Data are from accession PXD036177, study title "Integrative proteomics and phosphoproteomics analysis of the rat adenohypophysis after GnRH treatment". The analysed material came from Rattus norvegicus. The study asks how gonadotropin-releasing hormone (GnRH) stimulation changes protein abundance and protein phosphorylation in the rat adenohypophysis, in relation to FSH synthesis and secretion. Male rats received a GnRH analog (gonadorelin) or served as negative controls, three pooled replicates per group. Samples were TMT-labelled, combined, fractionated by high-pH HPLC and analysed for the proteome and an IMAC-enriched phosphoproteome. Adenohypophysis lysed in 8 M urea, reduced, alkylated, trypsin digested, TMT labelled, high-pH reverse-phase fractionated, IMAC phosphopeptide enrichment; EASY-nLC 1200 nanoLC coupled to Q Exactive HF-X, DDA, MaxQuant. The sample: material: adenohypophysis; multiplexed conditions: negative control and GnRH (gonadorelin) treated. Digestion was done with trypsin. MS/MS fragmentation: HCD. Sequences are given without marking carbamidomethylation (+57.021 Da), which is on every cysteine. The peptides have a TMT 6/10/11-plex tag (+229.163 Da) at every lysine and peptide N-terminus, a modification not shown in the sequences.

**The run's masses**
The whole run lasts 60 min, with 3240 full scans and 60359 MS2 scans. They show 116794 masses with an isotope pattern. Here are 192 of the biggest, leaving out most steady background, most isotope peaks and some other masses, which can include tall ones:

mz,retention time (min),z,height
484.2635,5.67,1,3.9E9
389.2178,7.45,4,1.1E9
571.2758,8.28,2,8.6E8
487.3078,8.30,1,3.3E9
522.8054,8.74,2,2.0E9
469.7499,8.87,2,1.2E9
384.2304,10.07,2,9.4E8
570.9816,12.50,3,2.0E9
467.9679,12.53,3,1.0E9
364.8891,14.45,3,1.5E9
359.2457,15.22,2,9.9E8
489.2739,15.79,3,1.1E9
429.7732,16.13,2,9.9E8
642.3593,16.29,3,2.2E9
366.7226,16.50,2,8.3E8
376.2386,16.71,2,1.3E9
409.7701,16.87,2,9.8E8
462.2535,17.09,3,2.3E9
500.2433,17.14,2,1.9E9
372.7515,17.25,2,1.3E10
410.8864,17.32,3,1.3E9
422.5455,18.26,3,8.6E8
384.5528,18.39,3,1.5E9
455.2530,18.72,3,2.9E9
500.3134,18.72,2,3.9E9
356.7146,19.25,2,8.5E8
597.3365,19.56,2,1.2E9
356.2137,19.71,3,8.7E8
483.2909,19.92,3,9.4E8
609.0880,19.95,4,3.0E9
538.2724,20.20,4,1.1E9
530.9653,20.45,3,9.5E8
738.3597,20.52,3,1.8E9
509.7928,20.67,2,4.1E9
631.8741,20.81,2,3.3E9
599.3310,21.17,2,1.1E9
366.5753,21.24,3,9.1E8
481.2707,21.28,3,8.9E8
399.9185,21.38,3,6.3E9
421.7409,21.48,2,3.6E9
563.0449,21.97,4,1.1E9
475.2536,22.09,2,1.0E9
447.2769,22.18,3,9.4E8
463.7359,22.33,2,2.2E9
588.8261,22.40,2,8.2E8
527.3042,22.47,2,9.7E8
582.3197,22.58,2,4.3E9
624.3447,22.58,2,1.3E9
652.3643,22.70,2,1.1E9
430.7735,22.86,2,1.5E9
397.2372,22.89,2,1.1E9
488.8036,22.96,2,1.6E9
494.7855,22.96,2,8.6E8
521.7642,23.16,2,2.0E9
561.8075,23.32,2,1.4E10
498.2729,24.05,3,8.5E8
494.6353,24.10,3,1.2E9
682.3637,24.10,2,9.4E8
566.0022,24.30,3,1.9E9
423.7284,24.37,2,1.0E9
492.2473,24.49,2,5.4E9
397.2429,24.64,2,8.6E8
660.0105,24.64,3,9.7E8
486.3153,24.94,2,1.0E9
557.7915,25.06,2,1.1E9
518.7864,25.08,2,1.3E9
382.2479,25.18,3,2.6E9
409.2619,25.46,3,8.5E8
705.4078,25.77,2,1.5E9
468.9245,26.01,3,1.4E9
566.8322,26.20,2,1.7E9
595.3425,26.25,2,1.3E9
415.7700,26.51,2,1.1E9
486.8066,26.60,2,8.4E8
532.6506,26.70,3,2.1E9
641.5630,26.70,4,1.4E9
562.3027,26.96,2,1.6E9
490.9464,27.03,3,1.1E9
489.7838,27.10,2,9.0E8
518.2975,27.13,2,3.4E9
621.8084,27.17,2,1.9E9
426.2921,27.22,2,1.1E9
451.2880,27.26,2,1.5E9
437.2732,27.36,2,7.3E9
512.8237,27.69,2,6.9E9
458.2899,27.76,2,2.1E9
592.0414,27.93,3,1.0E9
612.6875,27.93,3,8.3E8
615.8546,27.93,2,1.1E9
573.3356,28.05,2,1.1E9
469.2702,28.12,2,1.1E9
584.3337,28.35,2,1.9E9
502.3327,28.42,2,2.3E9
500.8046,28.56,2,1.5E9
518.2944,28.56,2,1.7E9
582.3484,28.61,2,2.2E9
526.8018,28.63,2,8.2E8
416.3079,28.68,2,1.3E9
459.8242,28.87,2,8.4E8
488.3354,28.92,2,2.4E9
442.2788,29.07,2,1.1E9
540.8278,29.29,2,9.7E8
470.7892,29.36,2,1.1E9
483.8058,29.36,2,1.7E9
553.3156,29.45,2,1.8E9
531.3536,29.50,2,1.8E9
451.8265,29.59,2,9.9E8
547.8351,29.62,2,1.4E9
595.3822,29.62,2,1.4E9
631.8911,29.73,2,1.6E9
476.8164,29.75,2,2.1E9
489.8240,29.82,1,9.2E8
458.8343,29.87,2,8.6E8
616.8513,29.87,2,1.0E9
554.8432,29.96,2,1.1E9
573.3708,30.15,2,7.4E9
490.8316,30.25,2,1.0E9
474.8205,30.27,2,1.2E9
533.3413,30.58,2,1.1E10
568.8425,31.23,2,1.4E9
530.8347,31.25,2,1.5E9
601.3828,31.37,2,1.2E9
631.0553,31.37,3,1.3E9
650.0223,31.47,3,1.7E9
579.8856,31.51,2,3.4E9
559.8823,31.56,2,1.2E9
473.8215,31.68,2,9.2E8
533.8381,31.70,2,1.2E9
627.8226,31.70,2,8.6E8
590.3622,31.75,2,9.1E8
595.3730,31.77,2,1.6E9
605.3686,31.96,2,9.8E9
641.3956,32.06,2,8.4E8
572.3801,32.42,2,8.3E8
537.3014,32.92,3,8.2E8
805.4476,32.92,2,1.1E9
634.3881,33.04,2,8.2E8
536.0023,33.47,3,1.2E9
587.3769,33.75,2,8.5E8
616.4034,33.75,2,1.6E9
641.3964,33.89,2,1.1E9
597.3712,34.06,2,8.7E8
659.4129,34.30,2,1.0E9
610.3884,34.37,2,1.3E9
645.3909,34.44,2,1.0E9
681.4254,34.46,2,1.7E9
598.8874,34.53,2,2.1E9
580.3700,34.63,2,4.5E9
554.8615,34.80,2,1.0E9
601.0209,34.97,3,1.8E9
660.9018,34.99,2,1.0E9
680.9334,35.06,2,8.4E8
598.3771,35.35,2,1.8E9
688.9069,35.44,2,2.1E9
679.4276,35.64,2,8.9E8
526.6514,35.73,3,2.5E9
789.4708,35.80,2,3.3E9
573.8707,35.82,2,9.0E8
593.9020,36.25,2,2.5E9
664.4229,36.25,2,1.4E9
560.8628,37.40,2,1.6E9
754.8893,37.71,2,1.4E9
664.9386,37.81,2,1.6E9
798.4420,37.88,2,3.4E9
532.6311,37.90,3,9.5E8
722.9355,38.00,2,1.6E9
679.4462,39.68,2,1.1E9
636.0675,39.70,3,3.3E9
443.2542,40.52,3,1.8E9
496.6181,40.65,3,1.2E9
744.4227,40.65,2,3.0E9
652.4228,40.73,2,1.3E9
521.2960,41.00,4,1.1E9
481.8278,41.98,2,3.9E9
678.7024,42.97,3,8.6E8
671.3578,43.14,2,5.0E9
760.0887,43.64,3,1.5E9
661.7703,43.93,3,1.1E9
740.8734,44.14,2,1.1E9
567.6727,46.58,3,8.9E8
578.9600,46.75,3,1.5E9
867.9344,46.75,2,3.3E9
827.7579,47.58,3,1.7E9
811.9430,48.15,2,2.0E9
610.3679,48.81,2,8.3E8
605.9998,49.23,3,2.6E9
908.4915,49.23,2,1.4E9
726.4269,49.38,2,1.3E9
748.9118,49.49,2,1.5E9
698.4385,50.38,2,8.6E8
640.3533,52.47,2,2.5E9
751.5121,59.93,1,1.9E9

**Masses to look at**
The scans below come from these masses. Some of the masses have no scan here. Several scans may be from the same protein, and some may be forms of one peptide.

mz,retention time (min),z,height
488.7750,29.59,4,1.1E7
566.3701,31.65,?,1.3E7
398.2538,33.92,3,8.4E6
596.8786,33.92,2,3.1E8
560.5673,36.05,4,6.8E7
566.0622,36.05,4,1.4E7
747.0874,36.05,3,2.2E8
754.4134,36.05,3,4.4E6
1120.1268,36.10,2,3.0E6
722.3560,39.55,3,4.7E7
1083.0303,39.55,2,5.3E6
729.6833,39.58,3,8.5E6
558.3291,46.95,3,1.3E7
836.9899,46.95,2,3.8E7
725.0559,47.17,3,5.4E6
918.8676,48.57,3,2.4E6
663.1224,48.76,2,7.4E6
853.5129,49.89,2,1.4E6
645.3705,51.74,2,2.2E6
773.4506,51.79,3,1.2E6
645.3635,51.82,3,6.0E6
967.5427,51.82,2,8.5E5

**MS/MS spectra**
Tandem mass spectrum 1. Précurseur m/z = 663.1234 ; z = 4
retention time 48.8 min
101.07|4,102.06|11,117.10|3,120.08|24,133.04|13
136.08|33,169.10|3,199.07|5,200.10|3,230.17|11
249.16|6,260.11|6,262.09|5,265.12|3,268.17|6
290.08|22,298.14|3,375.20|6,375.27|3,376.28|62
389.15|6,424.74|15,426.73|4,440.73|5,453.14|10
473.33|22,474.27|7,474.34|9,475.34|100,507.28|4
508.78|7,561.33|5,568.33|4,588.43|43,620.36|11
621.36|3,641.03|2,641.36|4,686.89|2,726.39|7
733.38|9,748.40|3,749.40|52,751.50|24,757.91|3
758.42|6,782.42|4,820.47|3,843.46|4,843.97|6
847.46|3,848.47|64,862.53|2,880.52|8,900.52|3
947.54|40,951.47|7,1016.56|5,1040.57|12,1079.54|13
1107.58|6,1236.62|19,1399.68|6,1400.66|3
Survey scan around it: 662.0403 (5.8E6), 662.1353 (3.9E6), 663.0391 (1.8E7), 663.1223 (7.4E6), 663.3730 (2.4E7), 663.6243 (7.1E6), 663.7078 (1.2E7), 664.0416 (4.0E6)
Identified fragments: -
Sequences that fit: no reliable match

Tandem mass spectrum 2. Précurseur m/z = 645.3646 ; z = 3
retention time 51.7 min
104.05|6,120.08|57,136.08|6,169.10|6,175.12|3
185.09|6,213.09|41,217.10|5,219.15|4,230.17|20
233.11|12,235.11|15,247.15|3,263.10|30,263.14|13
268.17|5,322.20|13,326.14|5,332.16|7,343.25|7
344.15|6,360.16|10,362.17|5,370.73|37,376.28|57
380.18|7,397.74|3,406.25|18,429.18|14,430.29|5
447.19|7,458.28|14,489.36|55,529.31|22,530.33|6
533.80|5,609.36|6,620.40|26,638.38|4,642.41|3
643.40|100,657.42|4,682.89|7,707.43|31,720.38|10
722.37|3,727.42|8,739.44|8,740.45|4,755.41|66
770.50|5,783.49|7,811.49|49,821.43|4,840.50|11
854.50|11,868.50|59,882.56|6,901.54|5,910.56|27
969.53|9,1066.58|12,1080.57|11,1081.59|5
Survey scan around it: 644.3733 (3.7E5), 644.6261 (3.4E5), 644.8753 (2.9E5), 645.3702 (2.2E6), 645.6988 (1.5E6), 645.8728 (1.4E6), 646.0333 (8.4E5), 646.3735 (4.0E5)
Identified fragments:
mz,ion
755.41,b5
868.50,b6
120.08,imm. F
376.28,y1
489.36,y2
213.09,internal-PD
707.43,y4
263.10,internal-DF
620.40,y3
529.31,b3
230.17,tag ion
235.11,internal-FS
458.28,b2
1066.58,y7
1080.57,b8
854.50,y5
840.50,a6
360.16,internal-PDF
969.53,y6
727.42,a5
447.19,internal-PDFS
343.25,b1
169.10,internal-AP
104.05,imm. M
185.09,internal-PD-28
430.29,a2
217.10,internal-FS-18
533.80,y7^2+
Sequences that fit:
- LDAPELPDFSMLK, 0.99

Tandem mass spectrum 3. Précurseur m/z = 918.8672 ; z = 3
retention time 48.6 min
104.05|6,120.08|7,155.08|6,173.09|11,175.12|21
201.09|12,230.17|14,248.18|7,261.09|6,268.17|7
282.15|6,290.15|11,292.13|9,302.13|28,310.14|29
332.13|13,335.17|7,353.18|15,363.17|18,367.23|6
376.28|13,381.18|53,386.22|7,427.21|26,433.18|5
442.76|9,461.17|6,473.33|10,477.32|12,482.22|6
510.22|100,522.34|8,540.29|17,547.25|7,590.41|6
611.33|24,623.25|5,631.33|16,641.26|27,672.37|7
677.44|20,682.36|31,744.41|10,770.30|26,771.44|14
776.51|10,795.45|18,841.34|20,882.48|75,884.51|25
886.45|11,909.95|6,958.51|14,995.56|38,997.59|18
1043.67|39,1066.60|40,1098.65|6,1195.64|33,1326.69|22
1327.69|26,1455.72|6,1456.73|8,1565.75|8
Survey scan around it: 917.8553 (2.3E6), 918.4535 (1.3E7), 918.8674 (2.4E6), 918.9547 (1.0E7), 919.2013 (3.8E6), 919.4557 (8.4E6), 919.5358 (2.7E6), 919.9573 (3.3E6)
Identified fragments:
mz,ion
1043.67,y8
677.44,y4
771.44,b5
230.17,tag ion
376.28,y1
477.32,y2
776.51,y5
442.76,b6^2+
522.34,y8^2+
386.22,b5^2+
672.37,b4
367.23,b1
1098.65,b8
590.41,y3
Sequences that fit:
- HAAYVLLTGPASSDVPGLVSLTK, 0.99

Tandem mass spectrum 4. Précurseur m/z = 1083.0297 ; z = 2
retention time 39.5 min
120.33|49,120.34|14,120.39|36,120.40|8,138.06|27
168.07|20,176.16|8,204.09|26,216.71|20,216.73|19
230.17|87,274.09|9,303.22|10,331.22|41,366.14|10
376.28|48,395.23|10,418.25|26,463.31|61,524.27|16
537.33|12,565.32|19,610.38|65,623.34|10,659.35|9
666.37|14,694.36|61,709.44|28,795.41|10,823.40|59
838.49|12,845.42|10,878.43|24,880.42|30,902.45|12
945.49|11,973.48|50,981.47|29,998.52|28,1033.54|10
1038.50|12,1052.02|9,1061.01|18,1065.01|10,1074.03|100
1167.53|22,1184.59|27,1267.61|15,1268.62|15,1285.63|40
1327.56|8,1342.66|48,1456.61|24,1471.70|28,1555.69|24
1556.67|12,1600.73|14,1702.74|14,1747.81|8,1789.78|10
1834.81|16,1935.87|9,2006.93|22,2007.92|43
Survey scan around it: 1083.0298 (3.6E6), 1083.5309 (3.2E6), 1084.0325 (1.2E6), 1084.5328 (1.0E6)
Identified fragments:
mz,ion
1074.03,precursor-18^2+
230.17,tag ion
610.38,y3
694.36,b4
463.31,y2
823.40,b5
376.28,y1
1342.66,y10
331.22,b1
1285.63,y9
880.42,b6
981.47,b7
998.52,y6
709.44,y4
1471.70,y11
1184.59,y8
418.25,b2
1555.69,b12
1456.61,b11
1167.53,b9
565.32,b3
1834.81,y14
1268.62,y9-17
1267.61,y9-18
1600.73,y12
1702.74,b13
537.33,a3
838.49,y5
1038.50,b8
795.41,a5
1789.78,b14
303.22,a1
1747.81,y13
1327.56,b10
Sequences that fit:
- TSFEEGTGECEVFSK, 0.99

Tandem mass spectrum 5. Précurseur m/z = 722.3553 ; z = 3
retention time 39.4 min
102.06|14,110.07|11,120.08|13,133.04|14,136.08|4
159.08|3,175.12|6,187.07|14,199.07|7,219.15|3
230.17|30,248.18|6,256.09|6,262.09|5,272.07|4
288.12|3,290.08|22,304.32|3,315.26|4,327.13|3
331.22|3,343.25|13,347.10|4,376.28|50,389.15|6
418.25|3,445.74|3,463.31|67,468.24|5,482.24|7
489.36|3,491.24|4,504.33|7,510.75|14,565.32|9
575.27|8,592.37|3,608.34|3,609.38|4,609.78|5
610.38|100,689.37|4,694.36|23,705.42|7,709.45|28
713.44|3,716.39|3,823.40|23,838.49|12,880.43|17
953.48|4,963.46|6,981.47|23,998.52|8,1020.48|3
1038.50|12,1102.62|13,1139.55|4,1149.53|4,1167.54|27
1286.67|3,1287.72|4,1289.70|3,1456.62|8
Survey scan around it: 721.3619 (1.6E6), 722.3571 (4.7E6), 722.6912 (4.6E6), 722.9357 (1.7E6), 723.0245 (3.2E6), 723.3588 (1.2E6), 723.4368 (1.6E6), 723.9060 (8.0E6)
Same neutral mass as scan 4, in a different charge state and at about the same time. Recurring here: scan 4's b9, b11, y1, y2, y3, y4, y5 and y6.
Identified fragments:
mz,ion
610.38,y3
463.31,y2
376.28,y1
230.17,tag ion
709.45,y4
1167.54,b9
694.36,b4
981.47,b7
823.40,b5
290.08,internal-EC
880.43,b6
102.06,imm. E
133.04,imm. C(cam)
187.07,internal-EG
120.08,imm. F
838.49,y5
1038.50,b8
565.32,b3
1456.62,b11
998.52,y6
963.46,b7-18
389.15,internal-CEV
262.09,internal-EC-28
1139.55,a9
272.07,internal-EC-18
1149.53,b9-18
953.48,a7
347.10,internal-GEC
159.08,internal-GT
418.25,b2
331.22,b1
1020.48,b8-18
592.37,y3-18
288.12,internal-EGT
Sequences that fit:
- TSFEEGTGECEVFSK, 0.99

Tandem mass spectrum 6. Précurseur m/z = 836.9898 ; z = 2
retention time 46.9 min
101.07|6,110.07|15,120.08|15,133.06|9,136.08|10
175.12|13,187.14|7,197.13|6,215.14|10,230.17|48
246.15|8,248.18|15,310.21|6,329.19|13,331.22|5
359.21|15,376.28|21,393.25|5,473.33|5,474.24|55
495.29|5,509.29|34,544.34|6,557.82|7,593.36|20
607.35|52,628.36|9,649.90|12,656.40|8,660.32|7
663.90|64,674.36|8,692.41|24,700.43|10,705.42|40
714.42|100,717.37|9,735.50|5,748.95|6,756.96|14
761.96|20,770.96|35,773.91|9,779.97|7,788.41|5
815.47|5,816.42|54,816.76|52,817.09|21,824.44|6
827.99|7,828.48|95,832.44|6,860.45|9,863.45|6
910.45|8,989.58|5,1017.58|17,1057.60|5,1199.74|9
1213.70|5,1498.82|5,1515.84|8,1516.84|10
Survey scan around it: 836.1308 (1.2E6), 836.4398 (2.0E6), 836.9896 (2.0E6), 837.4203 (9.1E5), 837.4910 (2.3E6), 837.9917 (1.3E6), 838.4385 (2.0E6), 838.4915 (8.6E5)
Identified fragments:
mz,ion
714.42,b8^2+
828.48,precursor-17^2+
663.90,b7^2+
474.24,b2
607.35,b6^2+
230.17,tag ion
705.42,b8-18^2+
770.96,b9^2+
761.96,b9-18^2+
1017.58,b4
359.21,b1
215.14,internal-LT
1199.74,y8
133.06,y1
656.40,y6
246.15,y2
557.82,b5^2+
660.32,b3
187.14,internal-LT-28
197.13,internal-PV
544.34,internal-WK
310.21,internal-PVL
1213.70,b6
331.22,a1
989.58,a4
Sequences that fit:
- EDWKPVLTIN, 0.99

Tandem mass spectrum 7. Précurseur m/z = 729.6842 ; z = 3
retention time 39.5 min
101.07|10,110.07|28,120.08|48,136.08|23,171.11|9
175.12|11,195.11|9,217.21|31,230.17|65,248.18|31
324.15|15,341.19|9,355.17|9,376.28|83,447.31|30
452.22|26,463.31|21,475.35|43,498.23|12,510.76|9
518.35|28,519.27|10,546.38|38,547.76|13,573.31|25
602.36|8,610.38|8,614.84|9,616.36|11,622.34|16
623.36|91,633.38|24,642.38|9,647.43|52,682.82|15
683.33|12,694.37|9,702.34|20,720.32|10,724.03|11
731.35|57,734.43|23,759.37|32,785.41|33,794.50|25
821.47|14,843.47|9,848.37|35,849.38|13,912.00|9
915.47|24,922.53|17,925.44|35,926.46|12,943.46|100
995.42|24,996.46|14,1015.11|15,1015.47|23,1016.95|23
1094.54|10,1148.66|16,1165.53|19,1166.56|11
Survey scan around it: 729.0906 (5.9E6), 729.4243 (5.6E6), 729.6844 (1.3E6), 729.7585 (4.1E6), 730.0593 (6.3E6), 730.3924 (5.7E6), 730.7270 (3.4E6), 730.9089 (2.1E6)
Identified fragments:
mz,ion
376.28,y1
230.17,tag ion
120.08,imm. F
463.31,y2
682.82,y10^2+
510.76,y6^2+
694.37,b4
610.38,y3
Sequences that fit:
- TSFEEGTGECEVFSK and a sodium ion in place of a proton (+21.982 Da), position not fixed by the fragments, 0.40

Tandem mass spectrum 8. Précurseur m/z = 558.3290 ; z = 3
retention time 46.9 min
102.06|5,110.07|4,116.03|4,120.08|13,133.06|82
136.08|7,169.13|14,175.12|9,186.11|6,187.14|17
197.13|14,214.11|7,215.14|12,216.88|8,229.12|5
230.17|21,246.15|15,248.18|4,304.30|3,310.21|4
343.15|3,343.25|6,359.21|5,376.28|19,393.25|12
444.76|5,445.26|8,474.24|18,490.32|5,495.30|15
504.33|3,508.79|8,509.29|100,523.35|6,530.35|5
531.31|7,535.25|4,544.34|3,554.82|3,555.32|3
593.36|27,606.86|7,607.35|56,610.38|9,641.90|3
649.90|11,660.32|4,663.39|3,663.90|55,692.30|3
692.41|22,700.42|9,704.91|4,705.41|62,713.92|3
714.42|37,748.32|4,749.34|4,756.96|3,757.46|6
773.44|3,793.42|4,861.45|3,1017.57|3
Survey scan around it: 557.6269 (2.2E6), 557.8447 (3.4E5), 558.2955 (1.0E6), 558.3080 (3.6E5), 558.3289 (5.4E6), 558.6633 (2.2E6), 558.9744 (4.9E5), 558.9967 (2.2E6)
The same neutral mass as scan 6, at another charge and at about the same time. The peaks in common include that scan's b2, b3, b4, b6^2+, b7^2+, b8^2+, y1 and y2.
Identified fragments:
mz,ion
509.29,b4^2+
133.06,y1
705.41,b8-18^2+
607.35,b6^2+
663.90,b7^2+
714.42,b8^2+
230.17,tag ion
474.24,b2
187.14,internal-LT-28
246.15,y2
169.13,internal-PV-28
197.13,internal-PV
215.14,internal-LT
229.12,y2-17
102.06,imm. E
359.21,b1
660.32,b3
116.03,y1-17
310.21,internal-PVL
1017.57,b4
544.34,internal-WK
Sequences that fit:
- EDWKPVLTIN, 0.99

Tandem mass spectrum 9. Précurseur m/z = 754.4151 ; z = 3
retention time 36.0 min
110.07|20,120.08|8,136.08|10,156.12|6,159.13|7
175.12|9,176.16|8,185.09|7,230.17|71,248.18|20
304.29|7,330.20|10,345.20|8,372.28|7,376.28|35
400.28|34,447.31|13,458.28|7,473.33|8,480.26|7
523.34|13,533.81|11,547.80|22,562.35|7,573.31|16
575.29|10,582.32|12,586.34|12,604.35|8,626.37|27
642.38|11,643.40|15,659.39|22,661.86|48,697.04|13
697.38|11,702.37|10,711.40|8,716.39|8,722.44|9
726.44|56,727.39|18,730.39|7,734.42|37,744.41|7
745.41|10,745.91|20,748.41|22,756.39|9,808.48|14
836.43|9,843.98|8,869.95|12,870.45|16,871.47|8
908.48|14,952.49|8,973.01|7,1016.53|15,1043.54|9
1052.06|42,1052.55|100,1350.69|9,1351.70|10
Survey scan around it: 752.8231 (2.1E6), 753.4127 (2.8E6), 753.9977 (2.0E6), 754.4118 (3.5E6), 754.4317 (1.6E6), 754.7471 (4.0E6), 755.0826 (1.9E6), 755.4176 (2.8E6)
Identified fragments:
mz,ion
230.17,tag ion
734.42,y4-17
376.28,y1
748.41,precursor-18^3+
727.39,b8^2+
870.45,b11^2+ iso1
808.48,y5
908.48,y11^2+
523.34,y2
869.95,b11^2+
575.29,b3
120.08,imm. F
843.98,y10^2+
480.26,y6^2+
973.01,y12^2+
Sequences that fit:
- SEEQLKEEGVEFK plus a sodium ion in place of a proton (+21.982 Da), site not determined, 0.90

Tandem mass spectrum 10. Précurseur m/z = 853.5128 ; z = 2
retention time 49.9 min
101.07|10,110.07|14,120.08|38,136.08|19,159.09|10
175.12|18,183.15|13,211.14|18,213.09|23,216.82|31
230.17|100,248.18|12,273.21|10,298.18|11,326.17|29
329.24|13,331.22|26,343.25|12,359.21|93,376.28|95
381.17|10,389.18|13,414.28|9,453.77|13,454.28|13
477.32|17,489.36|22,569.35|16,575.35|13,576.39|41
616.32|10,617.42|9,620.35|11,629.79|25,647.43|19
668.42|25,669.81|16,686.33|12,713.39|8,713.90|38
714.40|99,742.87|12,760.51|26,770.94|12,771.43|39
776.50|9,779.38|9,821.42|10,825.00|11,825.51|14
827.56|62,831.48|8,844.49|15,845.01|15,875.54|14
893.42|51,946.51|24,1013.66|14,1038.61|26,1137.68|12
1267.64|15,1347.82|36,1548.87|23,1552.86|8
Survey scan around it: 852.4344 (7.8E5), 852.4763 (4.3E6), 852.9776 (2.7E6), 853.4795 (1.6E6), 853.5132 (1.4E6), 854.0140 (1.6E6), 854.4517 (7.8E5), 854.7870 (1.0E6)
Identified fragments:
mz,ion
230.17,tag ion
376.28,y1
359.21,b1
576.39,y3
1347.82,y10
331.22,a1
1038.61,y7
760.51,y5
668.42,b4
946.51,b6
489.36,y2
647.43,y4
136.08,imm. Y
569.35,b3
844.49,precursor-18^2+
845.01,precursor-17^2+
875.54,y6
1137.68,y8
831.48,b5
Sequences that fit:
- EPLVYDLASLK, 0.99

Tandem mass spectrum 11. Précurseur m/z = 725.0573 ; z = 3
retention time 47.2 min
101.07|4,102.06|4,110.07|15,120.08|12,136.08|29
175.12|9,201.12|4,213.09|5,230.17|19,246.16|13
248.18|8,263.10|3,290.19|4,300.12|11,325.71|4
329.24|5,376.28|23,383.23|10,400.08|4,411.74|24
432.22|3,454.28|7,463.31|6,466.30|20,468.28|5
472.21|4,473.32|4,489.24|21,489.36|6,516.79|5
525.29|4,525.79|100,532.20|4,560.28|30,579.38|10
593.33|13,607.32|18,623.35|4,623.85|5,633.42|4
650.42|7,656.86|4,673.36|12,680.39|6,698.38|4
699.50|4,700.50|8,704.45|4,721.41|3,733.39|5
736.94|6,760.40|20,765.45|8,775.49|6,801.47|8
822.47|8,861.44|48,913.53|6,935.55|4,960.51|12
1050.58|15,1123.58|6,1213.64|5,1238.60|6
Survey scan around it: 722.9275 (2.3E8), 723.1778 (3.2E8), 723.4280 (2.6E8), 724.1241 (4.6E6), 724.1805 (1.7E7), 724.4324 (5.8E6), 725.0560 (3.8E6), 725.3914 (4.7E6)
Identified fragments:
mz,ion
525.79,b8^2+
861.44,y9
560.28,y6
136.08,imm. Y
411.74,b6^2+
489.24,y5
760.40,y8
466.30,b2
230.17,tag ion
607.32,b9^2+
1050.58,b8
110.07,imm. H
246.16,y2
960.51,y10
673.36,y7
383.23,b5^2+
579.38,b3
175.12,y1
822.47,b6
765.45,b5
650.42,b4
1123.58,y11
1238.60,y12
468.28,b7^2+
329.24,b1
1213.64,b9
516.79,b8-18^2+
698.38,b11-18^2+
102.06,imm. E
290.19,b3^2+
935.55,b7
325.71,b4^2+
656.86,b10^2+
201.12,internal-VT
432.22,y4
Sequences that fit:
- VHIADGLDYVTSLAGGEAR, 0.99

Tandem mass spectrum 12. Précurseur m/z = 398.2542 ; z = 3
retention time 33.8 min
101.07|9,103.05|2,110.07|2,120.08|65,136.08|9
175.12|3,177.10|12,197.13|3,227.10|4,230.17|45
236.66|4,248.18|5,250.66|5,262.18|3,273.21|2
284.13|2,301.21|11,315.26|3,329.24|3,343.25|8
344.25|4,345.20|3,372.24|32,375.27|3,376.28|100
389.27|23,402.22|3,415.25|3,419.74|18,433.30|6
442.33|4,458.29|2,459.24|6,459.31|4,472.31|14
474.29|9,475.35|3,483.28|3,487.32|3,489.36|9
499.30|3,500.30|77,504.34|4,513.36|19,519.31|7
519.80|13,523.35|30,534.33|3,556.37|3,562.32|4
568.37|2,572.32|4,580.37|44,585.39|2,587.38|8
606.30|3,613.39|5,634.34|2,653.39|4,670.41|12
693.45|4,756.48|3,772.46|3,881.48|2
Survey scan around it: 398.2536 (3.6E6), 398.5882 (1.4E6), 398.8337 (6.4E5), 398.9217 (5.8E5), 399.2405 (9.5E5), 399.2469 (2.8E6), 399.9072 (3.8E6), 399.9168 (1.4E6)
Identified fragments:
mz,ion
376.28,y1
500.30,b3
120.08,imm. F
230.17,tag ion
580.37,y3
372.24,b2
523.35,y2
472.31,a3
670.41,b5
301.21,b1
101.07,imm. Q
613.39,b4
344.25,a2
693.45,y4
653.39,b5-17
262.18,y2^2+
483.28,b3-17
273.21,a1
Sequences that fit:
- AAQLGFK, 0.99

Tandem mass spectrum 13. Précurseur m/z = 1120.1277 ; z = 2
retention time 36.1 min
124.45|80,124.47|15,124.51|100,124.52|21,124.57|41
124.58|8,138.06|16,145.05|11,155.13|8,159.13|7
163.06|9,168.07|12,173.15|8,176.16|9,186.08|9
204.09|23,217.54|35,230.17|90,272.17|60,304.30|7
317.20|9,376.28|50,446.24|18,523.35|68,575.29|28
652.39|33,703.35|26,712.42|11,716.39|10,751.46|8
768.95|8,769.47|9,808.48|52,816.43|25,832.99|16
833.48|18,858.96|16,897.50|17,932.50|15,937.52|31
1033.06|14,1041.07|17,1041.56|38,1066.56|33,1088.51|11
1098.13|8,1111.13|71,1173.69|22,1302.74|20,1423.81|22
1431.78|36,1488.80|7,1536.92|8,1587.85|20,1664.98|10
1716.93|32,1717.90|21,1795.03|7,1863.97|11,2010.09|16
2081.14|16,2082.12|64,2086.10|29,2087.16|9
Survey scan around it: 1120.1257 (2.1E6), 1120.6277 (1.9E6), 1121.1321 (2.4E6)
Compared with scan 9, this peptide measures about 21.98 Da lighter. The peaks in common include that scan's b3, y1, y2 and y5. Shifted by that mass, divided by the ion's charge: that scan's b8^2+ to 716.39, b11^2+ to 858.96, y10^2+ to 832.99, y11^2+ to 897.50.
Identified fragments:
mz,ion
230.17,tag ion
1111.13,precursor-18^2+
523.35,y2
808.48,y5
376.28,y1
1431.78,b8
1066.56,y7
652.39,y3
1716.93,b11
937.52,y6
575.29,b3
703.35,b4
816.43,b5
1173.69,b6
1423.81,y8
1302.74,b7
1587.85,b10
446.24,b2
897.50,y11^2+
858.96,b11^2+
832.99,y10^2+
932.50,b12^2+
1863.97,b12
712.42,y8^2+
716.39,b8^2+
1664.98,y10
317.20,b1
751.46,y4
768.95,y9^2+
1536.92,y9
1488.80,b9
Sequences that fit:
- SEEQLKEEGVEFK, 0.99

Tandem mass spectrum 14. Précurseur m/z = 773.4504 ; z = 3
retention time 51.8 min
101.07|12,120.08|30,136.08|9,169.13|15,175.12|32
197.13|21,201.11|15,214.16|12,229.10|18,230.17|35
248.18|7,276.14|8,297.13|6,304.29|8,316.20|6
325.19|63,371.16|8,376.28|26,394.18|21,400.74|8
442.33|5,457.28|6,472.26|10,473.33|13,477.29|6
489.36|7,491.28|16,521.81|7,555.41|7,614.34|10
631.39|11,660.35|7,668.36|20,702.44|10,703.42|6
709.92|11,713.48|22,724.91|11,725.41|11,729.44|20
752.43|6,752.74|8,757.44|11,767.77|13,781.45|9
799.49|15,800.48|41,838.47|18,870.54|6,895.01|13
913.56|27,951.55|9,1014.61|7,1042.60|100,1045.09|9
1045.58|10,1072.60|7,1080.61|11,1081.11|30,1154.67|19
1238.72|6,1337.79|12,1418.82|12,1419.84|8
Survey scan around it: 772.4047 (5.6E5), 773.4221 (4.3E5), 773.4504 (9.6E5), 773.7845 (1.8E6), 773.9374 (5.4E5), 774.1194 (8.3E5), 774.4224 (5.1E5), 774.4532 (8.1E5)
Identified fragments:
mz,ion
230.17,tag ion
175.12,y1
120.08,imm. F
668.36,b7^2+
838.47,b10^2+
491.28,b4^2+
767.77,precursor-17^3+
895.01,b11^2+
101.07,imm. Q
1337.79,y11
725.41,b8^2+ iso1
724.91,b8^2+
951.55,b12^2+
781.45,b9^2+
1072.60,b14^2+
870.54,y7
Sequences that fit:
- SFCKPQELLNLLIER, 0.99

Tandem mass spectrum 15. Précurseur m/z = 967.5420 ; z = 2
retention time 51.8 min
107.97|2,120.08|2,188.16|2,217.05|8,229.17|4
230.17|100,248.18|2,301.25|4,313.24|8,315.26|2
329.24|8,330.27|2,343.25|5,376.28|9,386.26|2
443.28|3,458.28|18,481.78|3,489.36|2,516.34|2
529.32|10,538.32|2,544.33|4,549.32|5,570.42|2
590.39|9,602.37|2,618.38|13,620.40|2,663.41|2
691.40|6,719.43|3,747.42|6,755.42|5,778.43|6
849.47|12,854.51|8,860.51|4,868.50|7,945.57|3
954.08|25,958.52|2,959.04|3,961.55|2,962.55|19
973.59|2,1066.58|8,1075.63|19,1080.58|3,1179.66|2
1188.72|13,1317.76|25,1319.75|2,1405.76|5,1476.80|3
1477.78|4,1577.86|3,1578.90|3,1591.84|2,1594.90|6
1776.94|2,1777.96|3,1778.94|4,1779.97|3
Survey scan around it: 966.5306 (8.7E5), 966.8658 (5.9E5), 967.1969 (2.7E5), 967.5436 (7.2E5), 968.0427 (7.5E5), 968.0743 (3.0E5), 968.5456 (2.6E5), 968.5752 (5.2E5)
The same neutral mass as scan 2, at another charge and at about the same time. Shared peaks include scan 2's b5, b6, b8, y1, y2, y3, y5 and y7.
Identified fragments:
mz,ion
230.17,tag ion
458.28,b2
529.32,b3
376.28,y1
1066.58,y7
854.51,y5
868.50,b6
1405.76,y10
755.42,b5
343.25,b1
1476.80,y11
959.04,precursor-17^2+
1080.58,b8
489.36,y2
120.08,imm. F
620.40,y3
958.52,precursor-18^2+
315.26,a1
1179.66,y8
1591.84,y12
Sequences that fit:
- LDAPELPDFSMLK, 0.99

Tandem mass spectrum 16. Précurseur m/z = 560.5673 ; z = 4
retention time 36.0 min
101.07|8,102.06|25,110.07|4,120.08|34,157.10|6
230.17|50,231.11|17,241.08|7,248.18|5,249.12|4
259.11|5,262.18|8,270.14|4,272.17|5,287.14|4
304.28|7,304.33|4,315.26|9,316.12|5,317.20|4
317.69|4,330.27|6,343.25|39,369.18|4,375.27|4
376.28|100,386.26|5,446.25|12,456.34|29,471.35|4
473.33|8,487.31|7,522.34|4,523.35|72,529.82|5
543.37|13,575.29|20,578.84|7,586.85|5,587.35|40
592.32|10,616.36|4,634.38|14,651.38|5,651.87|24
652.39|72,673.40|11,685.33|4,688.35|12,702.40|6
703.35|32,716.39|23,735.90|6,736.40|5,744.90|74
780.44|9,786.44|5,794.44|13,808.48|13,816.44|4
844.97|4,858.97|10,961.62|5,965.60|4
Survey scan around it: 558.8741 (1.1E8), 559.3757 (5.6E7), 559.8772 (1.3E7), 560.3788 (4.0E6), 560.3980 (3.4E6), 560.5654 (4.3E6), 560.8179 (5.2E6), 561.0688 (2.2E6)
Same neutral mass as scan 13, at another charge and at about the same time. Shared peaks include that scan's b3, b4, b5, b8^2+, y1, y2, y3 and y5.
Identified fragments:
mz,ion
376.28,y1
744.90,b9^2+
523.35,y2
652.39,y3
230.17,tag ion
587.35,b6^2+
120.08,imm. F
703.35,b4
102.06,imm. E
651.87,b7^2+
716.39,b8^2+
575.29,b3
634.38,y3-18
808.48,y5
794.44,b10^2+
446.25,b2
101.07,imm. Q
262.18,y2^2+
735.90,b9-18^2+
157.10,internal-GV
736.40,b9-17^2+
685.33,b4-18
471.35,internal-LK
317.69,y3-18^2+
816.44,b5
317.20,b1
Sequences that fit:
- SEEQLKEEGVEFK, 0.99

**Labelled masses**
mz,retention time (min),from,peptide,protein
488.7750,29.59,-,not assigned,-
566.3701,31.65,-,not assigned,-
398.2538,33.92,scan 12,AAQLGFK,Dld
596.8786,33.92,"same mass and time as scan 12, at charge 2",AAQLGFK,Dld
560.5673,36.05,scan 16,SEEQLKEEGVEFK,Dld
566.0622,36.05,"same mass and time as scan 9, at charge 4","SEEQLKEEGVEFK plus a sodium ion in place of a proton (+21.982 Da), site not determined",Dld
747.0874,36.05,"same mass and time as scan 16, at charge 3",SEEQLKEEGVEFK,Dld
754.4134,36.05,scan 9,SEEQLKEEGVEFK + a sodium ion in place of a proton (+21.982 Da) (site open),Dld
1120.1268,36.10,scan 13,SEEQLKEEGVEFK,Dld
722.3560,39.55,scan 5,TSFEEGTGECEVFSK,Hspa4l
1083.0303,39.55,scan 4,TSFEEGTGECEVFSK,Hspa4l
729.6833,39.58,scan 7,"TSFEEGTGECEVFSK, carrying a sodium ion in place of a proton (+21.982 Da) at an undetermined site (only a guess)","Hspa4l, if the peptide is right"
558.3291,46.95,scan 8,EDWKPVLTIN,Ube2m
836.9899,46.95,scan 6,EDWKPVLTIN,Ube2m
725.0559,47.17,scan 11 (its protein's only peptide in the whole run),VHIADGLDYVTSLAGGEAR,Mettl13 (rests on one peptide)
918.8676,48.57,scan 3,HAAYVLLTGPASSDVPGLVSLTK,Fam234a
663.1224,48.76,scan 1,not assigned,-
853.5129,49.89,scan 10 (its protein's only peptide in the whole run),EPLVYDLASLK,Rnf25 (rests on one peptide)
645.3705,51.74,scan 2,LDAPELPDFSMLK,Vps33b
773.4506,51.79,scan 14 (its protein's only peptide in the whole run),SFCKPQELLNLLIER,Sos1 (rests on one peptide)
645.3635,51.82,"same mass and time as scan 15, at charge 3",LDAPELPDFSMLK,Vps33b
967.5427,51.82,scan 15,LDAPELPDFSMLK,Vps33b

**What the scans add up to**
- Scans 9, 12, 13 and 16: 2 peptides of Dihydrolipoyl dehydrogenase, mitochondrial (Dld, Q6P6R2). These scans cover residues 60-66 and 405-417 of its 509 residues.